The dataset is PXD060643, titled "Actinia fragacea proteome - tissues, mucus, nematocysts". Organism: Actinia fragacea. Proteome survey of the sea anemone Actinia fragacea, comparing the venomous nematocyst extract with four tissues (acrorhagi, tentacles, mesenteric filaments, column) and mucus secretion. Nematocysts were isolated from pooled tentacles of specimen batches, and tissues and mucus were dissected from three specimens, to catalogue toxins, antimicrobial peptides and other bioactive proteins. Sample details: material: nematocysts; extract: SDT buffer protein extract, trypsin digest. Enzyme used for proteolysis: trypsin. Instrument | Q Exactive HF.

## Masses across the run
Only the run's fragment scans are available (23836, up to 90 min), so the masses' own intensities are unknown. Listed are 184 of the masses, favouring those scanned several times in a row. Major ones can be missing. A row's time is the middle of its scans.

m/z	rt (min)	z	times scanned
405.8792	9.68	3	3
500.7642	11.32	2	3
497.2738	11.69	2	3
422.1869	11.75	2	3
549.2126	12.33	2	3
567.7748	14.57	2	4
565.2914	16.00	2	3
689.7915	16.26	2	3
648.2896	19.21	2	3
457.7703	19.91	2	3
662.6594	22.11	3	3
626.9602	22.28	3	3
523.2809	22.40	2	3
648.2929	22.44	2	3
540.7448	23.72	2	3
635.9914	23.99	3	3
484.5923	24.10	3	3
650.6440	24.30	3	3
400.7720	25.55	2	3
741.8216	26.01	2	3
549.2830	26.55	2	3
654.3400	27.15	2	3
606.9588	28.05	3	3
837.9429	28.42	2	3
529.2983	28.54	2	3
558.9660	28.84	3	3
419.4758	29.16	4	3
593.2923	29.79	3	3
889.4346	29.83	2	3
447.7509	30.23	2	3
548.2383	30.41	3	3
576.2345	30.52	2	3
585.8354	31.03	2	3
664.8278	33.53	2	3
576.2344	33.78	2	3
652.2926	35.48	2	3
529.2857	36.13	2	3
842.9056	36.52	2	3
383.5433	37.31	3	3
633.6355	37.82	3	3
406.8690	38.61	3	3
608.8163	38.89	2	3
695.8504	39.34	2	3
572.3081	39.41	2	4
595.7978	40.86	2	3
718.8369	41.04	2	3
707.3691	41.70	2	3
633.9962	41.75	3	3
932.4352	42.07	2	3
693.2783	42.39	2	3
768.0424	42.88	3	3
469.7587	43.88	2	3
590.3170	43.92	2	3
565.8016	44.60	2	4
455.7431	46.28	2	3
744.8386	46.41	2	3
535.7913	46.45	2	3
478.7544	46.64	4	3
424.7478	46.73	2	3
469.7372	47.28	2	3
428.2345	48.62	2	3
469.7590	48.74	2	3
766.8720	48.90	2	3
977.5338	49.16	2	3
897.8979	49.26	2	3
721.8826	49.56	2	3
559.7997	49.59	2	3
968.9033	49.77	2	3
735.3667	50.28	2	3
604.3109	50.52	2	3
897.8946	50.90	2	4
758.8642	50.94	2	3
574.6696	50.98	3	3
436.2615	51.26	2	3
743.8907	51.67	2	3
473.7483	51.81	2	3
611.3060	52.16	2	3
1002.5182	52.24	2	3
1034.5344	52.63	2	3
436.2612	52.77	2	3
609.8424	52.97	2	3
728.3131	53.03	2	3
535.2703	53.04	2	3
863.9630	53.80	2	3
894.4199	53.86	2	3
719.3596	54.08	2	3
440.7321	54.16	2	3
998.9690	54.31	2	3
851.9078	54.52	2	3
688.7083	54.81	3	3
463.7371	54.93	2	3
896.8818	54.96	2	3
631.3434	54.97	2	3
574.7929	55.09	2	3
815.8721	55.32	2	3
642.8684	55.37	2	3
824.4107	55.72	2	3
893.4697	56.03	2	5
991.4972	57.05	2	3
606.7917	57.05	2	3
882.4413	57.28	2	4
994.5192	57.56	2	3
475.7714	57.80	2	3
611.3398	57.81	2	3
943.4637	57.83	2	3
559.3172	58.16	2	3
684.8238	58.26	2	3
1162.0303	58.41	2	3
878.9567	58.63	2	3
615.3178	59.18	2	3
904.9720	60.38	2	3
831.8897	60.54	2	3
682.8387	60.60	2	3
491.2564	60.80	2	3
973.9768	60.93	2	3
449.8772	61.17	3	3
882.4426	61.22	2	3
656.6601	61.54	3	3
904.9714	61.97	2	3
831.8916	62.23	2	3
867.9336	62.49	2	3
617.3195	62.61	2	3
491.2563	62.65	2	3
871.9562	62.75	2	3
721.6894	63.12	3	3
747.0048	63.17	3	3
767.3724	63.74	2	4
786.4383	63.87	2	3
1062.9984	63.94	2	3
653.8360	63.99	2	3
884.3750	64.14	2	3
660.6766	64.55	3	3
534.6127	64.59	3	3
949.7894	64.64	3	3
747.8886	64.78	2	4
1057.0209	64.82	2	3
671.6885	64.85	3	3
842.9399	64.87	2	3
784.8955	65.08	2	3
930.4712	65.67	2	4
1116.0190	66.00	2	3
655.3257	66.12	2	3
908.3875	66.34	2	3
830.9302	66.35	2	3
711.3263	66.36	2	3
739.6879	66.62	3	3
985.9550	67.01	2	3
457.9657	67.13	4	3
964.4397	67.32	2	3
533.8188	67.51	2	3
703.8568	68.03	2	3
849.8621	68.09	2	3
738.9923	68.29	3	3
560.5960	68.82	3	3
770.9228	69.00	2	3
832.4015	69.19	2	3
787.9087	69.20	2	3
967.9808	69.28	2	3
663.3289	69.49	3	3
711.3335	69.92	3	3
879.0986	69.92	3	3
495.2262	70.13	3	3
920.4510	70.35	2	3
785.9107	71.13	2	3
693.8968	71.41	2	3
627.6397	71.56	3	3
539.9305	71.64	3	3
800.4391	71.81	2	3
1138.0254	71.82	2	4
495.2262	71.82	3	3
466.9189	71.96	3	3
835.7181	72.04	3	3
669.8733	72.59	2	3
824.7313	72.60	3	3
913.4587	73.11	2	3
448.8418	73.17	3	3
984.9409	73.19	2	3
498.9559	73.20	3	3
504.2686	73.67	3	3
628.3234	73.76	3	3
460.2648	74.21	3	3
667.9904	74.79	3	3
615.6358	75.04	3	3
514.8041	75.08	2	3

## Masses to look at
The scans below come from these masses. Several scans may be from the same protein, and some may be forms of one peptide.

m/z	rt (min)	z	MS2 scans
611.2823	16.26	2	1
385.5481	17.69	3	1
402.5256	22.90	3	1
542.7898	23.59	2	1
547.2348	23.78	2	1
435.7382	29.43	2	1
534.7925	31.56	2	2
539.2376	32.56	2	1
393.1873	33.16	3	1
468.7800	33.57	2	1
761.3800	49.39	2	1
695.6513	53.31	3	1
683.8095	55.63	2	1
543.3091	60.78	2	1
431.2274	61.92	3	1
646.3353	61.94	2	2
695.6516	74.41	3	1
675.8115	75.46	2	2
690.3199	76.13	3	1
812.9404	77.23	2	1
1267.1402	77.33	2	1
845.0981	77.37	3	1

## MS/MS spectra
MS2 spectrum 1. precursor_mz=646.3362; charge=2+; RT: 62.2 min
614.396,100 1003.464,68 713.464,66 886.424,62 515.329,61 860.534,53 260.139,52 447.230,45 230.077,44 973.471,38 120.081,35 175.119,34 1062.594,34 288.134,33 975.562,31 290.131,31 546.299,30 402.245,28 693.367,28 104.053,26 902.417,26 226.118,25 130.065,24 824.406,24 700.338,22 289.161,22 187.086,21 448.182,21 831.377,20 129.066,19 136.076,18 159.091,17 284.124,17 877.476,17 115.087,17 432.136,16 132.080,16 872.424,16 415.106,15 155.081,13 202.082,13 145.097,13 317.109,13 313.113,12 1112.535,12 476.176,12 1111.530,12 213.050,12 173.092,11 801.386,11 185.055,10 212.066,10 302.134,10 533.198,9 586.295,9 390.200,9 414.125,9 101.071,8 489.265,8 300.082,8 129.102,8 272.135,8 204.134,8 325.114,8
Fragment matches:
- y1 +R, 175.12
- y2 +N, 289.16
- y3 +I, 402.25
- y4 +L, 515.33
- y5 +V, 614.40
- y6 +V, 713.46
- y7 +F, 860.53
- y8 +D, 975.56
- y9 +S, 1062.59
- b2 +DN, 230.08
- b3 +S, 317.11
- b4 +D, 432.14
- y2-NH3, 272.14
- b2-H2O, 212.07
- b2-NH3, 213.05
- b3-NH3, 300.08
- b4-H2O, 414.13
- b4-NH3, 415.11
- a2, 202.08
- F immonium, 120.08
Assignment: DNSDFVVLINR [0.99]
From: Nascent polypeptide-associated complex subunit alpha, muscle-specific form-like isoform X1 (LOC116289450, A0A6P8H9N4, Actinia tenebrosa)
Probably co-isolated: TWTAMNTYFR (2+, m/z 645.80): b2 288.13, y4 586.30, y5 700.34, y6 831.38, y7 902.42, y8 1003.46

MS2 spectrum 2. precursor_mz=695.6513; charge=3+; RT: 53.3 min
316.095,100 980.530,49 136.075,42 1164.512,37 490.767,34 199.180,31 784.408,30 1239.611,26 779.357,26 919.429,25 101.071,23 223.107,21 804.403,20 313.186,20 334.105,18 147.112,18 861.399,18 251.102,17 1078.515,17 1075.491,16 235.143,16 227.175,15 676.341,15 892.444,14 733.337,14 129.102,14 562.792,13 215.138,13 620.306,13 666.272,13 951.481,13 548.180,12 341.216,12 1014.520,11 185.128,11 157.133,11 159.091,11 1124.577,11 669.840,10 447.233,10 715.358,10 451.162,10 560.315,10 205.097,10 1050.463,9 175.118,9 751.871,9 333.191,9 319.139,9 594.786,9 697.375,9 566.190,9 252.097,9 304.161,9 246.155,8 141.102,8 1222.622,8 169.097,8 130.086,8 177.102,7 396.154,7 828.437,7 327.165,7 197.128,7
Fragment matches:
- y1 +K, 147.11
- y2 +W, 333.19
- y3 +N, 447.23
- y4 +L, 560.32
- y5 +H, 697.38
- y6 +S, 784.41
- y8 +PV, 980.53
- y8^2+, 490.77
- y10 +GS, 1124.58
- y10^2+, 562.79
- y11 +D, 1239.61
- y11^2+, 620.31
- y12^2+ +V, 669.84
- b3 +EGM[+15.9949], 334.11
- y1-H2O, 129.10
- y1-NH3, 130.09
- b3-H2O, 316.10
- b5-H2O, 566.19
- int. PV, 197.13
- int. YS-CO, 223.11
- int. YS, 251.10
- Y immonium, 136.08
- W immonium, 159.09
Assignment: EGM[+15.9949]YSYVDGSPVSHLNWK [0.99]
From: Nascent polypeptide-associated complex subunit alpha, muscle-specific form-like isoform X1 (LOC116289450, A0A6P8H9N4, Actinia tenebrosa)
Probably co-isolated: IAQWLLEM[+15.9949]GADK (2+, m/z 695.86): b2 185.13, b3 313.19, y6 666.27, y7 779.36, y8 892.44, y9 1078.52

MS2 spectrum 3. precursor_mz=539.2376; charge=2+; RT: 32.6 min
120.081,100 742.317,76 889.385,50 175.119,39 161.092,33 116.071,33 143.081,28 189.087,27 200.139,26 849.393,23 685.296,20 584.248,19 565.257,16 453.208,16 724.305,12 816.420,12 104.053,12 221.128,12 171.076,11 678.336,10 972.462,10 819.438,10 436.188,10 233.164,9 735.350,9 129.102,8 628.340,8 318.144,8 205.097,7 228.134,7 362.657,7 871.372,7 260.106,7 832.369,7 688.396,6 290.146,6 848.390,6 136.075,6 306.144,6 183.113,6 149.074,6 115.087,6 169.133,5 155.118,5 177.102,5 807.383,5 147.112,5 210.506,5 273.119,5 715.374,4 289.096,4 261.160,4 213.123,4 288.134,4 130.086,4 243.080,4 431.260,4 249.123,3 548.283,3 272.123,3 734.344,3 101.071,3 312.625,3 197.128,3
Fragment matches:
- y1 +R, 175.12
- y2 +D, 290.15
- y3 +Y, 453.21
- y4 +M, 584.25
- y5 +T, 685.30
- y6 +G, 742.32
- y7 +F, 889.39
- b2 +ST, 189.09
- y2-NH3, 273.12
- y6-H2O, 724.31
- y6-H2O^2+, 362.66
- y7-H2O, 871.37
- b2-H2O, 171.08
- b3-H2O, 318.14
- a2, 161.09
- int. FG-CO, 177.10
- int. FG, 205.10
- int. TF-CO, 221.13
- int. TF, 249.12
- int. TFG-H2O, 288.13
- int. TFG, 306.14
- M immonium, 104.05
- F immonium, 120.08
- Y immonium, 136.08
Assignment: STFGTMYDR [0.99]
From: Nascent polypeptide-associated complex subunit alpha, muscle-specific form-like isoform X1 (LOC116289450, A0A6P8H9N4, Actinia tenebrosa)

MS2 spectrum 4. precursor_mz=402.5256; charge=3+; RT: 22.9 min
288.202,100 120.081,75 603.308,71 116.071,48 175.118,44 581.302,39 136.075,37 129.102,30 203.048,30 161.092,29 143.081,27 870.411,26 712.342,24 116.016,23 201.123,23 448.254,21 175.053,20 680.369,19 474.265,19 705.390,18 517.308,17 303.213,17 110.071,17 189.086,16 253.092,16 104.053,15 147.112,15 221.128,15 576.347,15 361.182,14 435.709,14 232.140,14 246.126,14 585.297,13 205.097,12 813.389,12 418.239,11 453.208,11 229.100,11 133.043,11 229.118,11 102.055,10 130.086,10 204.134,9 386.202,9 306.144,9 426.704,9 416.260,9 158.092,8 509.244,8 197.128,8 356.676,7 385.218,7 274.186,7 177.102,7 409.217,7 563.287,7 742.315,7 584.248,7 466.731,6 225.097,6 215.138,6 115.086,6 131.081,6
Relative to scan 3, this peptide measures about 128.09 Da heavier. The peaks in common include that scan's b2. Moved by the same mass: scan 3's y1 to 303.21 (y2 here), y2 to 418.24 (y3 here), y3 to 581.30 (y4 here), y4 to 712.34 (y5 here), y5 to 813.39 (y6 here).
Fragment matches:
- y1 +K, 147.11
- y2 +R, 303.21
- y3 +D, 418.24
- y4 +Y, 581.30
- y5 +M, 712.34
- y5^2+, 356.68
- y6 +T, 813.39
- y7 +G, 870.41
- y7^2+, 435.71
- y8^2+ +F, 509.24
- b2 +ST, 189.09
- y1-H2O, 129.10
- y1-NH3, 130.09
- y4-H2O, 563.29
- y7-H2O^2+, 426.70
- a2, 161.09
- int. TFG, 306.14
- M immonium, 104.05
- F immonium, 120.08
- Y immonium, 136.08
Assignment: STFGTMYDRK [0.99]
From: Nascent polypeptide-associated complex subunit alpha, muscle-specific form-like isoform X1 (LOC116289450, A0A6P8H9N4, Actinia tenebrosa)

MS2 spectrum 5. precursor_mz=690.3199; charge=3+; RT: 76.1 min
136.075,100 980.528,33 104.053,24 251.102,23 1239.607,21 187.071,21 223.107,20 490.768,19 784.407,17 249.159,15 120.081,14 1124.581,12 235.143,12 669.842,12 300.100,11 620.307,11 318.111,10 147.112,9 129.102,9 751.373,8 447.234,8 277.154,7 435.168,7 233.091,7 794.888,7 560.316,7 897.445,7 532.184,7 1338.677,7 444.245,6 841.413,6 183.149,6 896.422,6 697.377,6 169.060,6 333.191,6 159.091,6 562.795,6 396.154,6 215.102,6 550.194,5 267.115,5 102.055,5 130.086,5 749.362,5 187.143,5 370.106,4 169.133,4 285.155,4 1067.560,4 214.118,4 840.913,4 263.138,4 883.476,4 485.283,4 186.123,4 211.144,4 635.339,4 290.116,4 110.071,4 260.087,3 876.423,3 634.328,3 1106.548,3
Relative to scan 2, the neutral mass is about 15.99 Da lighter. Recurring here: that scan's y6, y8, y8^2+, y10, y10^2+, y11, y11^2+ and y12^2+. Shifted by that mass: scan 2's b3 to 318.11.
Fragment matches:
- y1 +K, 147.11
- y2 +W, 333.19
- y3 +N, 447.23
- y4 +L, 560.32
- y5 +H, 697.38
- y6 +S, 784.41
- y7 +V, 883.48
- y8 +P, 980.53
- y8^2+, 490.77
- y9 +S, 1067.56
- y10 +G, 1124.58
- y10^2+, 562.80
- y11 +D, 1239.61
- y11^2+, 620.31
- y12 +V, 1338.68
- y12^2+, 669.84
- y13^2+ +Y, 751.37
- y14^2+ +S, 794.89
- y15^2+ +Y, 876.42
- b2 +EG, 187.07
- b3 +M, 318.11
- y1-H2O, 129.10
- y1-NH3, 130.09
- b2-H2O, 169.06
- b3-H2O, 300.10
- b5-H2O, 550.19
- a1, 102.06
- a3, 290.12
- int. VD, 215.10
- int. YS-CO, 223.11
- int. YS-H2O, 233.09
- int. YV-CO, 235.14
- int. YS, 251.10
- int. DGS, 260.09
- int. YV, 263.14
- M immonium, 104.05
- H immonium, 110.07
- Y immonium, 136.08
- W immonium, 159.09
Assignment: EGMYSYVDGSPVSHLNWK [0.99]
From: Nascent polypeptide-associated complex subunit alpha, muscle-specific form-like isoform X1 (LOC116289450, A0A6P8H9N4, Actinia tenebrosa)

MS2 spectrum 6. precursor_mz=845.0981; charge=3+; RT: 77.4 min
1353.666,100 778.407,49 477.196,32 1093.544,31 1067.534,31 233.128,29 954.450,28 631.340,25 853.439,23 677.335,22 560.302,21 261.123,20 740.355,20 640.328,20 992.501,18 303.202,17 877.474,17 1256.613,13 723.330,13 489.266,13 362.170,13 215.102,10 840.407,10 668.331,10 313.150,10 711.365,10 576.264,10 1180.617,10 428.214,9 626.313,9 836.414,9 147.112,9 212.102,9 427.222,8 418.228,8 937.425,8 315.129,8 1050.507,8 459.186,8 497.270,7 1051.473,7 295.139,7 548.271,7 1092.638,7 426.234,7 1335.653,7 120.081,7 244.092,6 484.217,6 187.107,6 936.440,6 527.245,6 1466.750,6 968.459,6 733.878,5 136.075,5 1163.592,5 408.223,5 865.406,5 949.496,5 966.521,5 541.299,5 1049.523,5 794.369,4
Fragment matches:
- y1 +K, 147.11
- y3 +GV, 303.20
- y4 +D, 418.23
- y5 +A, 489.27
- y6 +A, 560.30
- y7 +A, 631.34
- y8 +F, 778.41
- y9 +V, 877.47
- y10 +D, 992.50
- y11 +T, 1093.54
- y12 +Y, 1256.61
- y13 +P, 1353.67
- y13^2+, 677.34
- y14 +L, 1466.75
- y14^2+, 733.88
- b2 +VN[+0.9840], 215.10
- b7, 711.37
- b8 +E, 840.41
- b9 +N, 954.45
- b10 +I, 1067.53
- b11 +L, 1180.62
- y13-H2O, 1335.65
- y13-H2O^2+, 668.33
- b9-H2O, 936.44
- b9-NH3, 937.43
- b10-H2O, 1049.52
- b10-NH3, 1050.51
- b11-NH3, 1163.59
- a2, 187.11
- int. PN, 212.10
- int. PY-CO, 233.13
- int. EN, 244.09
- int. PY, 261.12
- int. AADG, 315.13
- int. PYT, 362.17
- int. PYTD, 477.20
- int. PNALT, 497.27
- int. PYTDV, 576.26
- int. PNALTE, 626.31
- int. PYTDVF, 723.33
- F immonium, 120.08
- Y immonium, 136.08
Assignment: VN[+0.9840]PNALTENILPYTDVFAAADGVK [0.90] / VNPN[+0.9840]ALTENILPYTDVFAAADGVK [0.10]
From: Nascent polypeptide-associated complex subunit alpha, muscle-specific form-like isoform X1 (LOC116289450, A0A6P8H9N4, Actinia tenebrosa)

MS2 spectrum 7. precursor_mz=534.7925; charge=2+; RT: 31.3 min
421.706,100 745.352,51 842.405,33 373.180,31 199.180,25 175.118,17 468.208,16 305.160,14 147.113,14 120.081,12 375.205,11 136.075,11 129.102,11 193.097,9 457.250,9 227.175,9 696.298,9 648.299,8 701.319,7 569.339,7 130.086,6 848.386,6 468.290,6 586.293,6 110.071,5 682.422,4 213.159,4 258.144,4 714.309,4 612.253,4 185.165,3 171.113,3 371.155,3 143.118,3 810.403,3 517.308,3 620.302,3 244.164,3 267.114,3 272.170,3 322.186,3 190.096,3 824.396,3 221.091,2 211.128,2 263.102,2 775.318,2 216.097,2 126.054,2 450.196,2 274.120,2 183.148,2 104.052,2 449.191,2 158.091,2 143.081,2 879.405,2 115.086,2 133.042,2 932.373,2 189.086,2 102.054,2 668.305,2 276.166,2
Fragment matches:
- y1 +K, 147.11
- y3 +PM, 375.21
- y6 +GSE, 648.30
- y7 +P, 745.35
- y7^2+, 373.18
- y8 +P, 842.41
- y8^2+, 421.71
- b2 +LL, 227.18
- y1-H2O, 129.10
- y1-NH3, 130.09
- y8-H2O, 824.40
- a2, 199.18
- int. PGSE, 371.16
- int. PPGSE, 468.21
- E immonium, 102.05
- M immonium, 104.05
Assignment: LLPPGSEPMK [0.99]
From: Nascent polypeptide-associated complex subunit alpha, muscle-specific form-like isoform X1 (LOC116289450, A0A6P8H9N4, Actinia tenebrosa)

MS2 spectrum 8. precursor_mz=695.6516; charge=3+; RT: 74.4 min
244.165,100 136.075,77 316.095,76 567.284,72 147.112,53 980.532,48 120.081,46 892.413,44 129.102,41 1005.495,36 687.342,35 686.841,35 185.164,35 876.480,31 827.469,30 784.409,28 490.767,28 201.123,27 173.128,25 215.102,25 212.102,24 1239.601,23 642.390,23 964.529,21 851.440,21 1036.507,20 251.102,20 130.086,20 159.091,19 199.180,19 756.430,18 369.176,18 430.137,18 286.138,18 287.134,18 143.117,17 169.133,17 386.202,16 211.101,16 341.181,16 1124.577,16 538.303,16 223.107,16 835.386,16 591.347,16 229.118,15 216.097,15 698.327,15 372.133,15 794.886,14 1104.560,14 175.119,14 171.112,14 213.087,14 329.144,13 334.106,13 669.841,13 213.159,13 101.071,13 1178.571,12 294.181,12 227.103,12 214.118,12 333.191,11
The same precursor as scan 2, but 21 min later. The peaks in common include scan 2's y1, y2, y6, y8, y8^2+, y10, y11 and y12^2+.
Fragment matches:
- y1 +K, 147.11
- y2 +W, 333.19
- y6, 784.41
- y8 +PV, 980.53
- y8^2+, 490.77
- y10 +GS, 1124.58
- y11 +D, 1239.60
- y12^2+ +V, 669.84
- y14^2+ +SY, 794.89
- b3 +EGM[+15.9949], 334.11
- y1-H2O, 129.10
- y1-NH3, 130.09
- b3-H2O, 316.10
- int. GSPV, 341.18
- Y immonium, 136.08
- W immonium, 159.09
Assignment: EGM[+15.9949]YSYVDGSPVSHLNWK [0.99]
From: Nascent polypeptide-associated complex subunit alpha, muscle-specific form-like isoform X1 (LOC116289450, A0A6P8H9N4, Actinia tenebrosa)

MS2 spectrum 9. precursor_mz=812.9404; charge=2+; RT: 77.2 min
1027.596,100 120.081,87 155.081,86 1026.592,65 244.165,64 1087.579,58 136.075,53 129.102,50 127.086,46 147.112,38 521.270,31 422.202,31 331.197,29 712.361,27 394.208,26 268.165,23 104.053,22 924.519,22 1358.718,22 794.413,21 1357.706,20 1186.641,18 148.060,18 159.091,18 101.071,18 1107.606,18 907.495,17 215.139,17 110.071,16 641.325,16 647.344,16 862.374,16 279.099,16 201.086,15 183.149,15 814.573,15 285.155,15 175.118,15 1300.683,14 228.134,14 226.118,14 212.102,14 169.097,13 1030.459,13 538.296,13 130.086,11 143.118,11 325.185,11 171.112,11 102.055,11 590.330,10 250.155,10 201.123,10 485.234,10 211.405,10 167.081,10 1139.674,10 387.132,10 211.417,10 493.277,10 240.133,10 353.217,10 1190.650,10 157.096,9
Fragment matches:
- y1 +K, 147.11
- y2 +P, 244.17
- y3 +S, 331.20
- y5 +FY, 641.33
- y6 +A, 712.36
- y8 +LV, 924.52
- y9 +Y, 1087.58
- y10 +V, 1186.64
- y11 +N, 1300.68
- y12 +G, 1357.71
- b2 +GP, 155.08
- b3 +L, 268.17
- b4 +G, 325.19
- b6 +NV, 538.30
- y1-H2O, 129.10
- y1-NH3, 130.09
- y7-NH3, 794.41
- y8-NH3, 907.50
- b3-H2O, 250.16
- b5-NH3, 422.20
- b6-NH3, 521.27
- a2, 127.09
- int. LG-CO, 143.12
- int. LG, 171.11
- int. LGN, 285.16
- F immonium, 120.08
- Y immonium, 136.08
- y12 M+1, 1358.72
Assignment: GPLGNVYLVAFYSPK [0.99]
From: Nascent polypeptide-associated complex subunit alpha, muscle-specific form-like isoform X1 (LOC116289450, A0A6P8H9N4, Actinia tenebrosa)

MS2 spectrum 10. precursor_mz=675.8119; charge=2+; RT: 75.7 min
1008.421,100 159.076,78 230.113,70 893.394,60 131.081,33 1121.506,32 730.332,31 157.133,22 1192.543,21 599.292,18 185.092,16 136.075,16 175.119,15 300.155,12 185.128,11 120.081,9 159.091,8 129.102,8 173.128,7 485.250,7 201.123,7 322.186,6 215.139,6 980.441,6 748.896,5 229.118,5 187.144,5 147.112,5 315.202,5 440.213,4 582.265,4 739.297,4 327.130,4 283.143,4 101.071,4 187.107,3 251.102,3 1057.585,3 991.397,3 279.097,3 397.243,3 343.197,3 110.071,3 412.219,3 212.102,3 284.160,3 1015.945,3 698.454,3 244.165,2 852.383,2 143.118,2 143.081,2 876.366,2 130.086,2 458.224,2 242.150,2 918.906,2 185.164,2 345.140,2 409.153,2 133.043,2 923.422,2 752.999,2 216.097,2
Fragment matches:
- y1 +R, 175.12
- y2 +F, 322.19
- y3 +Y, 485.25
- y4 +N, 599.29
- y5 +M, 730.33
- y6 +Y, 893.39
- y7 +D, 1008.42
- y8 +L, 1121.51
- y9 +A, 1192.54
- b2 +SA, 159.08
- b3 +A, 230.11
- b4 +L, 343.20
- b5 +D, 458.22
- y4-NH3, 582.27
- y6-NH3, 876.37
- y7-NH3, 991.40
- b3-H2O, 212.10
- b5-H2O, 440.21
- a2, 131.08
- a4, 315.20
- int. AA, 143.08
- int. AL-CO, 157.13
- int. AL, 185.13
- int. LD-CO, 201.12
- int. LD, 229.12
- int. DY-CO, 251.10
- int. DY, 279.10
- int. ALD, 300.16
- int. YMN, 409.15
- F immonium, 120.08
- Y immonium, 136.08
Assignment: SAALDYMNYFR [0.99]
From: Nascent polypeptide-associated complex subunit alpha, muscle-specific form-like isoform X1 (LOC116289450, A0A6P8H9N4, Actinia tenebrosa)

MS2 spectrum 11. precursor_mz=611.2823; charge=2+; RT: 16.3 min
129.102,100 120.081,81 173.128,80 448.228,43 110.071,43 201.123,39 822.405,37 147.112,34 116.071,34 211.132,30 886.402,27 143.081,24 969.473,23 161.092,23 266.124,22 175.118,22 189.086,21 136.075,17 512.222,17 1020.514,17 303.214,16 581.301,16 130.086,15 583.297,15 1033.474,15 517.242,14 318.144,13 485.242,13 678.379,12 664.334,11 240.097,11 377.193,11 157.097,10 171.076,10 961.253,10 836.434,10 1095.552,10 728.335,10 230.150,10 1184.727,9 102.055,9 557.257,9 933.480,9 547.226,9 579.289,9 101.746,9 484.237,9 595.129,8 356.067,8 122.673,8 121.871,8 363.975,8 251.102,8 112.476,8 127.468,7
Relative to scan 4, this peptide measures about 16.00 Da heavier. The peaks in common include scan 4's b2, y1, y2 and y4. Shifted by that mass, divided by the ion's charge: that scan's y5 to 728.34, y7 to 886.40, y8^2+ to 517.24.
Fragment matches:
- y1 +K, 147.11
- y2 +R, 303.21
- y4 +YD, 581.30
- y5 +M[+15.9949], 728.34
- y7 +GT, 886.40
- y8 +F, 1033.47
- y8^2+, 517.24
- b2 +ST, 189.09
- y1-H2O, 129.10
- y1-NH3, 130.09
- y5-CH4SO, 664.33
- y7-CH4SO, 822.41
- y8-CH4SO, 969.47
- y8-CH4SO^2+, 485.24
- b2-H2O, 171.08
- b3-H2O, 318.14
- a2, 161.09
- F immonium, 120.08
- Y immonium, 136.08
Assignment: STFGTM[+15.9949]YDRK [0.99]
From: Nascent polypeptide-associated complex subunit alpha, muscle-specific form-like isoform X1 (LOC116289450, A0A6P8H9N4, Actinia tenebrosa)

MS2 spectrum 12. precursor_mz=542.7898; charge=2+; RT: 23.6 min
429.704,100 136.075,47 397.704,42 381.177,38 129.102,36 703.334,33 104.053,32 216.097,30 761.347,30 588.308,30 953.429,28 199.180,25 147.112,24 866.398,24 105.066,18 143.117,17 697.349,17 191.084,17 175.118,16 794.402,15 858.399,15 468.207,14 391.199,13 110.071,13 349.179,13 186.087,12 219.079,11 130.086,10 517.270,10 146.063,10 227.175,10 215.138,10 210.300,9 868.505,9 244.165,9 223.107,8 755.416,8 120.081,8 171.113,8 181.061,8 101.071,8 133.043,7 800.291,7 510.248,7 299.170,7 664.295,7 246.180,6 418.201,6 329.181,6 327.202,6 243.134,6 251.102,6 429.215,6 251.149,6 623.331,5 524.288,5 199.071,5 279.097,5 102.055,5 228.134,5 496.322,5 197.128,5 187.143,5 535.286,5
Against scan 7, this peptide measures about 15.99 Da heavier. The peaks in common include that scan's b2 and y1. Shifted by that mass, divided by the ion's charge: scan 7's y3 to 391.20, y6 to 664.30, y7 to 761.35, y7^2+ to 381.18, y8 to 858.40.
Fragment matches:
- y1 +K, 147.11
- y3 +PM[+15.9949], 391.20
- y6 +GSE, 664.30
- y7 +P, 761.35
- y7^2+, 381.18
- y8 +P, 858.40
- y8^2+, 429.70
- b2 +LL, 227.18
- y1-H2O, 129.10
- y1-NH3, 130.09
- y3-CH4SO, 327.20
- y7-CH4SO, 697.35
- y7-CH4SO^2+, 349.18
- y8-CH4SO, 794.40
- y8-CH4SO^2+, 397.70
- a2, 199.18
- int. PPGSE, 468.21
- E immonium, 102.06
- M immonium, 104.05
Assignment: LLPPGSEPM[+15.9949]K [0.98]
From: Nascent polypeptide-associated complex subunit alpha, muscle-specific form-like isoform X1 (LOC116289450, A0A6P8H9N4, Actinia tenebrosa)
Probably co-isolated: MSYDAVNER (2+, m/z 542.74): y1 175.12, b2 219.08, y3 418.20, y4 517.27, y5 588.31, y6 703.33, y7 866.40, y8 953.43

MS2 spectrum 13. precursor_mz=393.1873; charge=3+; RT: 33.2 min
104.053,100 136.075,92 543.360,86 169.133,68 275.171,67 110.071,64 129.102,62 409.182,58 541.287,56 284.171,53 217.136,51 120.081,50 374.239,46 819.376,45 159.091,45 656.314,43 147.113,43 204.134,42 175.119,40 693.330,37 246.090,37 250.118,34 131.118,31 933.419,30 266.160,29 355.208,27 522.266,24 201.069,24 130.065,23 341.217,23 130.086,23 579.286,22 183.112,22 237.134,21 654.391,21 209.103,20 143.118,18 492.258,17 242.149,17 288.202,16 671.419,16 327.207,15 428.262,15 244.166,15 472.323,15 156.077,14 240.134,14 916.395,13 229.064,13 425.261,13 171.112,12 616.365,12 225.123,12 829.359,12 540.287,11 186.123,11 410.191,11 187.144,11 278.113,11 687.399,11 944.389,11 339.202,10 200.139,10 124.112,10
Fragment matches:
- y1 +K, 147.11
- y2 +H, 284.17
- y3 +A, 355.21
- y4 +W, 541.29
- y5 +D, 656.31
- y6 +Y, 819.38
- y6^2+, 410.19
- y7 +N, 933.42
- y1-H2O, 129.10
- y1-NH3, 130.09
- y2-H2O, 266.16
- y7-NH3, 916.40
- a2, 217.14
- M immonium, 104.05
- H immonium, 110.07
- Y immonium, 136.08
- W immonium, 159.09
Assignment: IMNYDWAHK [0.99]
From: Nascent polypeptide-associated complex subunit alpha, muscle-specific form-like isoform X1 (LOC116289450, A0A6P8H9N4, Actinia tenebrosa)
Probably co-isolated: HVGDLGNIVAGK (3+, m/z 393.89): y2 204.13, b2 237.13, y3 275.17, y4 374.24, b4 409.18, b5 522.27, b6 579.29, b7 693.33

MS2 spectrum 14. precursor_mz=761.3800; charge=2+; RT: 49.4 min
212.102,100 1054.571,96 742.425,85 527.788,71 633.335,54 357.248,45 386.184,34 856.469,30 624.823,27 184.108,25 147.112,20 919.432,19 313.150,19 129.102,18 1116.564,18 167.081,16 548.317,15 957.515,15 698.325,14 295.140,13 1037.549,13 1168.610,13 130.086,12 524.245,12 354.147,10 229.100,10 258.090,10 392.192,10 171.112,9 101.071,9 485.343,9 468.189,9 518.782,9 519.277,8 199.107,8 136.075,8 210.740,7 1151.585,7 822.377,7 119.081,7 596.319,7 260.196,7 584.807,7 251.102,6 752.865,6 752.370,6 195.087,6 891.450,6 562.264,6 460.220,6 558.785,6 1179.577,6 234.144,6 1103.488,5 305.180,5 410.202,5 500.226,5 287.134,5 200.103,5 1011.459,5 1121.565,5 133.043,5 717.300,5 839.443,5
Fragment matches:
- y1 +K, 147.11
- y2 +L, 260.20
- y3 +P, 357.25
- y4 +K, 485.34
- y6 +PC[+57.0215], 742.43
- y7 +N, 856.47
- y8 +T, 957.52
- y9 +P, 1054.57
- y9^2+, 527.79
- y10 +N, 1168.61
- y10^2+, 584.81
- y11^2+ +P, 633.34
- b3 +C[+39.9949]LP, 354.15
- b4 +N, 468.19
- y1-H2O, 129.10
- y1-NH3, 130.09
- y7-NH3, 839.44
- y9-NH3, 1037.55
- y9-H2O^2+, 518.78
- y9-NH3^2+, 519.28
- y10-NH3, 1151.59
- y11-NH3^2+, 624.82
- a2, 229.10
- precursor-H2O^2+, 752.37
- precursor-NH3^2+, 752.87
- int. PT-CO, 171.11
- int. PN-CO, 184.11
- int. PT, 199.11
- int. PN, 212.10
- int. PC[+57.0215], 258.09
- int. NPT-H2O, 295.14
- int. NPT, 313.15
- int. PC[+57.0215]K, 386.18
- int. PNPT, 410.20
- int. NPC[+57.0215]K, 500.23
- int. PNPTN, 524.25
- int. PC[+57.0215]KPL, 596.32
- int. PTNPC[+57.0215]K, 698.33
- C(cam) immonium, 133.04
Assignment: C[+39.9949]LPNPTNPC[+57.0215]KPLK [0.75]
From: Nascent polypeptide-associated complex subunit alpha, muscle-specific form-like isoform X1 (LOC116289450, A0A6P8H9N4, Actinia tenebrosa), if the peptide is right

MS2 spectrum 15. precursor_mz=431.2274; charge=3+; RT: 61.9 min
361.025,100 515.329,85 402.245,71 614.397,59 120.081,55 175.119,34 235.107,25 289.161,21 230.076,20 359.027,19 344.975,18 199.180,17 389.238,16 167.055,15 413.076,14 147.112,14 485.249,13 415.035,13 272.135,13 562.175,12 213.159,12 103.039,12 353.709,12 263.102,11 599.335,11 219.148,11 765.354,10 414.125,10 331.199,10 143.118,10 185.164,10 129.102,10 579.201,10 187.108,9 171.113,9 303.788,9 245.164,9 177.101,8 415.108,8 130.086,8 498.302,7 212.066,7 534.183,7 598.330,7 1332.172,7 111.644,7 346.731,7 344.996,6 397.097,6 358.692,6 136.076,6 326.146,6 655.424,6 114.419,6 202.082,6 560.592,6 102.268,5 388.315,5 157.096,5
The same neutral mass as scan 1, at another charge and at about the same time. The peaks in common include that scan's b2, y1, y2, y3, y4 and y5.
Fragment matches:
- y1 +R, 175.12
- y2 +N, 289.16
- y3 +I, 402.25
- y4 +L, 515.33
- y5 +V, 614.40
- b2 +DN, 230.08
- b5 +SDF, 579.20
- y2-NH3, 272.14
- y4-NH3, 498.30
- b2-H2O, 212.07
- b4-H2O, 414.13
- b4-NH3, 415.11
- b5-NH3, 562.18
- a2, 202.08
- int. VL-CO, 185.16
- int. VL, 213.16
- int. DF-CO, 235.11
- int. DF, 263.10
- F immonium, 120.08
Assignment: DNSDFVVLINR [0.99]
From: Nascent polypeptide-associated complex subunit alpha, muscle-specific form-like isoform X1 (LOC116289450, A0A6P8H9N4, Actinia tenebrosa)

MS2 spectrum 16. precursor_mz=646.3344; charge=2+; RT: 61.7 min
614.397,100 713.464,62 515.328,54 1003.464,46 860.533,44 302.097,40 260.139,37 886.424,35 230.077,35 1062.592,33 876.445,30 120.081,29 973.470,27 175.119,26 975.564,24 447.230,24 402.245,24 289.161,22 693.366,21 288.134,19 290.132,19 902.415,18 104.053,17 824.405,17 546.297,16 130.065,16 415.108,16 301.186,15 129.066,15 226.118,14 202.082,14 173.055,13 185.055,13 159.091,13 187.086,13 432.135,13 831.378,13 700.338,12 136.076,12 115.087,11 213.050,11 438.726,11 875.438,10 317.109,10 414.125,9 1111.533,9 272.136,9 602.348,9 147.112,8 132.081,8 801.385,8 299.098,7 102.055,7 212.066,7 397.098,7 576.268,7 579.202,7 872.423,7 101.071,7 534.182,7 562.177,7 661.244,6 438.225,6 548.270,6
Same precursor as scan 1. Recurring here: that scan's y2, y3, y4, y5, y6, y7, y8 and y9.
Fragment matches:
- y1 +R, 175.12
- y2 +N, 289.16
- y3 +I, 402.25
- y4 +L, 515.33
- y5 +V, 614.40
- y6 +V, 713.46
- y7 +F, 860.53
- y8 +D, 975.56
- y9 +S, 1062.59
- b2 +DN, 230.08
- b3 +S, 317.11
- b4 +D, 432.14
- b5 +F, 579.20
- y2-NH3, 272.14
- b2-H2O, 212.07
- b2-NH3, 213.05
- b3-H2O, 299.10
- b4-H2O, 414.13
- b4-NH3, 415.11
- b5-NH3, 562.18
- b6-NH3, 661.24
- a2, 202.08
- F immonium, 120.08
Assignment: DNSDFVVLINR [0.99]
From: Nascent polypeptide-associated complex subunit alpha, muscle-specific form-like isoform X1 (LOC116289450, A0A6P8H9N4, Actinia tenebrosa)

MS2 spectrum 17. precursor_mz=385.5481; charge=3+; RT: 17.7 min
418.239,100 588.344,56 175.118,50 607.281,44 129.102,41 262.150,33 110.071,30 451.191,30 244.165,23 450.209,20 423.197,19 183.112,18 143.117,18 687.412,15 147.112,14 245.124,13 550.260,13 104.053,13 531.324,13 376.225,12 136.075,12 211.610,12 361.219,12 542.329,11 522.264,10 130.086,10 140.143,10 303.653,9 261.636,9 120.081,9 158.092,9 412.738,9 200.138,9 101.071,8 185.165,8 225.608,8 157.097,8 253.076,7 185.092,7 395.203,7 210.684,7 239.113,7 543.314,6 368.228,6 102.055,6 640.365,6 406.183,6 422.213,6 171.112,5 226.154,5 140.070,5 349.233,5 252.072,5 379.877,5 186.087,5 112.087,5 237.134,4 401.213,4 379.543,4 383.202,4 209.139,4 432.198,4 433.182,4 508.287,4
Fragment matches:
- y1 +R, 175.12
- y2 +S, 262.15
- y3 +V, 361.22
- y4 +G, 418.24
- y5 +I, 531.32
- y6 +G, 588.34
- y7 +V, 687.41
- y8^2+ +H, 412.74
- y1-NH3, 158.09
- y2-NH3, 245.12
- y4-NH3, 401.21
- b4-H2O, 450.21
- b4-NH3, 451.19
- b4-H2O^2+, 225.61
- b5-NH3, 550.26
- b6-NH3, 607.28
- b6-H2O^2+, 303.65
- a1, 101.07
- precursor-H2O^3+, 379.54
- int. VG-CO, 129.10
- int. GI-CO, 143.12
- int. VG, 157.10
- int. GI, 171.11
- int. HV-CO, 209.14
- int. HV, 237.13
- int. TH, 239.11
- int. THVG, 395.20
- H immonium, 110.07
- R-NH3 immonium, 112.09
- precursor-H2O^3+ M+1, 379.88
Assignment: QTTHVGIGVSR [0.99]
From: Nascent polypeptide-associated complex subunit alpha, muscle-specific form-like isoform X1 (LOC116289450, A0A6P8H9N4, Actinia tenebrosa)

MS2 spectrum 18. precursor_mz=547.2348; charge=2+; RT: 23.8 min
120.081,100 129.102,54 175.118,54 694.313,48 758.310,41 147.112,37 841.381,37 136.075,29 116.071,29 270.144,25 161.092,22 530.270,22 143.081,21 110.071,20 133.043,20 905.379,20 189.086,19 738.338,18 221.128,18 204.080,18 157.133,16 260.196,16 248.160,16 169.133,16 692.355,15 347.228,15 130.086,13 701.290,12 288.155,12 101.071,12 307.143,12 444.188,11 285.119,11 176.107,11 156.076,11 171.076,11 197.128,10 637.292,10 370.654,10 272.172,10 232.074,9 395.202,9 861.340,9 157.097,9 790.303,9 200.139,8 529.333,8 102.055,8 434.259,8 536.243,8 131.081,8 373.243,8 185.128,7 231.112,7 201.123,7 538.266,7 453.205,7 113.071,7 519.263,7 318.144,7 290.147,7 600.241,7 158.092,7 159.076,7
Relative to scan 3, the neutral mass is about 15.99 Da heavier. The peaks in common include that scan's b2, y1, y2 and y3. Moved by the same mass: that scan's y4 to 600.24, y5 to 701.29, y6 to 758.31, y7 to 905.38.
Fragment matches:
- y1 +R, 175.12
- y2 +D, 290.15
- y3 +Y, 453.21
- y4 +M[+15.9949], 600.24
- y5 +T, 701.29
- y6 +G, 758.31
- y7 +F, 905.38
- b2 +ST, 189.09
- y1-NH3, 158.09
- y4-CH4SO, 536.24
- y5-CH4SO, 637.29
- y6-CH4SO, 694.31
- y6-H2O^2+, 370.65
- y7-CH4SO, 841.38
- y7-H2O^2+, 444.19
- b2-H2O, 171.08
- b3-H2O, 318.14
- a2, 161.09
- F immonium, 120.08
- Y immonium, 136.08
Assignment: STFGTM[+15.9949]YDR [0.99]
From: Nascent polypeptide-associated complex subunit alpha, muscle-specific form-like isoform X1 (LOC116289450, A0A6P8H9N4, Actinia tenebrosa)

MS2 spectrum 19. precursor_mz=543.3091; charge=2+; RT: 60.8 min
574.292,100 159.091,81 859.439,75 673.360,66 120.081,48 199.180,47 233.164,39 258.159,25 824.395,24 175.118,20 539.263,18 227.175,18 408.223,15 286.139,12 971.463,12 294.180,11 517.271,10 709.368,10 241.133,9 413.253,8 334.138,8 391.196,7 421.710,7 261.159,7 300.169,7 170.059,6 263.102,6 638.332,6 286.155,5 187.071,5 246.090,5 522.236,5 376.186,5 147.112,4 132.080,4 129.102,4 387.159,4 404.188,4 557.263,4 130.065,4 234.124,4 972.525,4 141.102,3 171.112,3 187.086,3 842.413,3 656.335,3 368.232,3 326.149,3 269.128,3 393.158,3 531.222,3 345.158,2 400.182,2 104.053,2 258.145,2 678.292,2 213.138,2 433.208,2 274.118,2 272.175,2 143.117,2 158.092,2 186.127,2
Fragment matches:
- y1 +R, 175.12
- y3 +ND, 404.19
- y4 +L, 517.27
- y5 +G, 574.29
- y6 +V, 673.36
- y7 +W, 859.44
- y8 +L, 972.53
- b2 +LL, 227.18
- b3 +W, 413.25
- y1-NH3, 158.09
- y3-NH3, 387.16
- y5-NH3, 557.26
- y6-NH3, 656.34
- y7-NH3, 842.41
- y7-NH3^2+, 421.71
- a2, 199.18
- int. GL-CO, 143.12
- int. GL, 171.11
- int. WV-CO, 258.16
- int. LW-CO, 272.18
- int. WV, 286.16
- int. LW, 300.17
- int. GLND, 400.18
- W immonium, 159.09
Assignment: LLWVGLNDR [0.99]
From: Nascent polypeptide-associated complex subunit alpha, muscle-specific form-like isoform X1 (LOC116289450, A0A6P8H9N4, Actinia tenebrosa)

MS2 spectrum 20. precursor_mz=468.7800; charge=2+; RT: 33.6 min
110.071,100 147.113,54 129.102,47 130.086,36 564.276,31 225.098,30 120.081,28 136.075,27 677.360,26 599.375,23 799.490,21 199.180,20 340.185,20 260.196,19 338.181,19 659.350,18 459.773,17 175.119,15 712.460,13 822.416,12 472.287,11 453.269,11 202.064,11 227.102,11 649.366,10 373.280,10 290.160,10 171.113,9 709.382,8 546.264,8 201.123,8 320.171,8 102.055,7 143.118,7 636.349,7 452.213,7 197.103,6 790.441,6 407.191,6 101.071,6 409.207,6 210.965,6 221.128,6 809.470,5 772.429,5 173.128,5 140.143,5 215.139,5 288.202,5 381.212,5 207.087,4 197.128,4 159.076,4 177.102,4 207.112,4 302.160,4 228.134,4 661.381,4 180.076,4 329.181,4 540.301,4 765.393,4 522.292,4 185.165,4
Fragment matches: nothing assigned
Assignment: unassigned

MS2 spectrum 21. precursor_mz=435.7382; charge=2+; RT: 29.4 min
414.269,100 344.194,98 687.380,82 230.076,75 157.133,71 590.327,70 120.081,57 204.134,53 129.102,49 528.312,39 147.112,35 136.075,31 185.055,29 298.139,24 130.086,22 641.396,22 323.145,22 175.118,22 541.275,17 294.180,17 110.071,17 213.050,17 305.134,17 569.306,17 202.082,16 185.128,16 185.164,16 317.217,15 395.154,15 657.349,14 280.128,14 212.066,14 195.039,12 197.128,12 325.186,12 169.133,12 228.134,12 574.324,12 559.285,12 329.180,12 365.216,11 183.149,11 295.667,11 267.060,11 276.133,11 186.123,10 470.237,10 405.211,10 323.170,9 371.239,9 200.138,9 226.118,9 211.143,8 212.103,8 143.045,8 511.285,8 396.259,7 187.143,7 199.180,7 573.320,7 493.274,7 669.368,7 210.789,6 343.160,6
Fragment matches:
- y1 +K, 147.11
- y2 +G, 204.13
- y3 +L, 317.22
- y4 +P, 414.27
- y5 +N, 528.31
- y6 +I, 641.40
- b2 +DN, 230.08
- b3 +I, 343.16
- y1-H2O, 129.10
- y1-NH3, 130.09
- y2-H2O, 186.12
- y4-H2O, 396.26
- y5-NH3, 511.29
- b2-H2O, 212.07
- b2-NH3, 213.05
- a2, 202.08
- int. INP, 325.19
Assignment: DNINPLGK [0.99]
From: aldehyde dehydrogenase (NAD(+)) (LOC116299278, A0A6P8I715, Actinia tenebrosa)

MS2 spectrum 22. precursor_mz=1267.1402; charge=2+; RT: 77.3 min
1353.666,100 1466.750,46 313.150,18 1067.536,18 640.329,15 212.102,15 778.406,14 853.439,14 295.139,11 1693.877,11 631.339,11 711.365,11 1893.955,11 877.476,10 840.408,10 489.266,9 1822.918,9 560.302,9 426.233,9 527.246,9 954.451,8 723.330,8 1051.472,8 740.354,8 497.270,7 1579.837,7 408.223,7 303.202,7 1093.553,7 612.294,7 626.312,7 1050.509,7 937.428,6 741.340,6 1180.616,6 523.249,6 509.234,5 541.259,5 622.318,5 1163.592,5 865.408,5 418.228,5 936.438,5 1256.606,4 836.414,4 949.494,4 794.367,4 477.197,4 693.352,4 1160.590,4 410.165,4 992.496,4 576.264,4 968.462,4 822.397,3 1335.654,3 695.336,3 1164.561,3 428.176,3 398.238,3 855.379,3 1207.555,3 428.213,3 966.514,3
Same neutral mass as scan 6, at another charge and at about the same time. A modification may sit on another residue here, which would move the fragments between the two sites. Shared peaks include that scan's y7, y8, y9, y10, y11, y12, y13 and y14.
Fragment matches:
- y3 +GVK, 303.20
- y4 +D, 418.23
- y5 +A, 489.27
- y6 +A, 560.30
- y7 +A, 631.34
- y8 +F, 778.41
- y9 +V, 877.48
- y10 +D, 992.50
- y11 +T, 1093.55
- y12 +Y, 1256.61
- y13 +P, 1353.67
- y14 +L, 1466.75
- y15 +I, 1579.84
- y16 +N, 1693.88
- y17 +E, 1822.92
- y22^2+, 1160.59
- b7, 711.37
- b8 +E, 840.41
- b9 +N, 954.45
- b10 +I, 1067.54
- b11 +L, 1180.62
- y13-H2O, 1335.65
- b7-H2O, 693.35
- b8-H2O, 822.40
- b9-H2O, 936.44
- b9-NH3, 937.43
- b10-NH3, 1050.51
- b11-NH3, 1163.59
- int. NP, 212.10
- int. PYTD, 477.20
- int. PYTDV, 576.26
- int. PYTDVF, 723.33
Assignment: VNPN[+0.9840]ALTENILPYTDVFAAADGVK [0.70] / VN[+0.9840]PNALTENILPYTDVFAAADGVK [0.25]
From: Nascent polypeptide-associated complex subunit alpha, muscle-specific form-like isoform X1 (LOC116289450, A0A6P8H9N4, Actinia tenebrosa)

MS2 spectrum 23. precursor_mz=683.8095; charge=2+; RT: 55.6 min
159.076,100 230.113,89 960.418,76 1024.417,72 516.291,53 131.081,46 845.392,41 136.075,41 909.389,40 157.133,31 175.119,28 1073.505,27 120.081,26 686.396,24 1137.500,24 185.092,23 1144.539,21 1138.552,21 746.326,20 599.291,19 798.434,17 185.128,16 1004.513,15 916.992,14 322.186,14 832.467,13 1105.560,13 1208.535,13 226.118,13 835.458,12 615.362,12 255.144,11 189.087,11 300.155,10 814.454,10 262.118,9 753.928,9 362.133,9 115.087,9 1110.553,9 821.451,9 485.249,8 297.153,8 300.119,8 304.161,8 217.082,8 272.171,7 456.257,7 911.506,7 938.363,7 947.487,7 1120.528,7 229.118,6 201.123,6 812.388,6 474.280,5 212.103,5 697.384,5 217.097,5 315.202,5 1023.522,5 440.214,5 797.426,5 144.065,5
Relative to scan 10, this peptide measures about 16.00 Da heavier. The peaks in common include scan 10's b2, b3, y1, y2, y3 and y4. Shifted by that mass: scan 10's y5 to 746.33, y6 to 909.39, y7 to 1024.42, y8 to 1137.50, y9 to 1208.54.
Fragment matches:
- y1 +R, 175.12
- y2 +F, 322.19
- y3 +Y, 485.25
- y4 +N, 599.29
- y5 +M[+15.9949], 746.33
- y6 +Y, 909.39
- y7 +D, 1024.42
- y8 +L, 1137.50
- y9 +A, 1208.54
- b2 +SA, 159.08
- b3 +A, 230.11
- y6-CH4SO, 845.39
- y7-CH4SO, 960.42
- y8-CH4SO, 1073.51
- y9-CH4SO, 1144.54
- b3-H2O, 212.10
- b5-H2O, 440.21
- a2, 131.08
- int. AL-CO, 157.13
- int. AL, 185.13
- int. LD-CO, 201.12
- int. LD, 229.12
- int. ALD, 300.16
- F immonium, 120.08
- Y immonium, 136.08
Assignment: SAALDYM[+15.9949]NYFR [0.99]
From: Nascent polypeptide-associated complex subunit alpha, muscle-specific form-like isoform X1 (LOC116289450, A0A6P8H9N4, Actinia tenebrosa)

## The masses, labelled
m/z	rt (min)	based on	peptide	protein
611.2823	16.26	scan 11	STFGTM[+15.9949]YDRK	Nascent polypeptide-associated complex subunit alpha, muscle-specific form-like isoform X1 (A0A6P8H9N4)
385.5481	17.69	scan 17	QTTHVGIGVSR	Nascent polypeptide-associated complex subunit alpha, muscle-specific form-like isoform X1 (A0A6P8H9N4)
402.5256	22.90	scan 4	STFGTMYDRK	Nascent polypeptide-associated complex subunit alpha, muscle-specific form-like isoform X1 (A0A6P8H9N4)
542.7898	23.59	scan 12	LLPPGSEPM[+15.9949]K	Nascent polypeptide-associated complex subunit alpha, muscle-specific form-like isoform X1 (A0A6P8H9N4)
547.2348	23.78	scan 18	STFGTM[+15.9949]YDR	Nascent polypeptide-associated complex subunit alpha, muscle-specific form-like isoform X1 (A0A6P8H9N4)
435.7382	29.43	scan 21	DNINPLGK	aldehyde dehydrogenase (NAD(+)) (A0A6P8I715)
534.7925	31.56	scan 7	LLPPGSEPMK	Nascent polypeptide-associated complex subunit alpha, muscle-specific form-like isoform X1 (A0A6P8H9N4)
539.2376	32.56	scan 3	STFGTMYDR	Nascent polypeptide-associated complex subunit alpha, muscle-specific form-like isoform X1 (A0A6P8H9N4)
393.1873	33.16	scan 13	IMNYDWAHK	Nascent polypeptide-associated complex subunit alpha, muscle-specific form-like isoform X1 (A0A6P8H9N4)
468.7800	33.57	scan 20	unassigned	-
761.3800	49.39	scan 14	C[+39.9949]LPNPTNPC[+57.0215]KPLK (uncertain)	Nascent polypeptide-associated complex subunit alpha, muscle-specific form-like isoform X1 (A0A6P8H9N4), if the peptide is right
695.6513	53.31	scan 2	EGM[+15.9949]YSYVDGSPVSHLNWK	Nascent polypeptide-associated complex subunit alpha, muscle-specific form-like isoform X1 (A0A6P8H9N4)
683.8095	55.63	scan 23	SAALDYM[+15.9949]NYFR	Nascent polypeptide-associated complex subunit alpha, muscle-specific form-like isoform X1 (A0A6P8H9N4)
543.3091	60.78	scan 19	LLWVGLNDR	Nascent polypeptide-associated complex subunit alpha, muscle-specific form-like isoform X1 (A0A6P8H9N4)
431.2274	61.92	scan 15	DNSDFVVLINR	Nascent polypeptide-associated complex subunit alpha, muscle-specific form-like isoform X1 (A0A6P8H9N4)
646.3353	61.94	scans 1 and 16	DNSDFVVLINR	Nascent polypeptide-associated complex subunit alpha, muscle-specific form-like isoform X1 (A0A6P8H9N4)
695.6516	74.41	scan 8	EGM[+15.9949]YSYVDGSPVSHLNWK	Nascent polypeptide-associated complex subunit alpha, muscle-specific form-like isoform X1 (A0A6P8H9N4)
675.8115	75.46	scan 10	SAALDYMNYFR	Nascent polypeptide-associated complex subunit alpha, muscle-specific form-like isoform X1 (A0A6P8H9N4)
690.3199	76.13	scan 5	EGMYSYVDGSPVSHLNWK	Nascent polypeptide-associated complex subunit alpha, muscle-specific form-like isoform X1 (A0A6P8H9N4)
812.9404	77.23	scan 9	GPLGNVYLVAFYSPK	Nascent polypeptide-associated complex subunit alpha, muscle-specific form-like isoform X1 (A0A6P8H9N4)
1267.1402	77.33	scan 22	VNPN[+0.9840]ALTENILPYTDVFAAADGVK (site uncertain)	Nascent polypeptide-associated complex subunit alpha, muscle-specific form-like isoform X1 (A0A6P8H9N4)
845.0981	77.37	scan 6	VN[+0.9840]PNALTENILPYTDVFAAADGVK (site uncertain)	Nascent polypeptide-associated complex subunit alpha, muscle-specific form-like isoform X1 (A0A6P8H9N4)

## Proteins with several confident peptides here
- Scans 1, 2, 3, 4, 5, 6, 7, 8, 9, 10, 11, 12, 13, 15, 16, 17, 18, 19, 22 and 23: 11 peptides of Nascent polypeptide-associated complex subunit alpha, muscle-specific form-like isoform X1 (LOC116289450, A0A6P8H9N4, Actinia tenebrosa). These scans cover residues 104-114, 179-187, 192-252, 311-319, 322-339, 357-366 and 598-607 of its 1243 residues. Scan 14 may belong here too.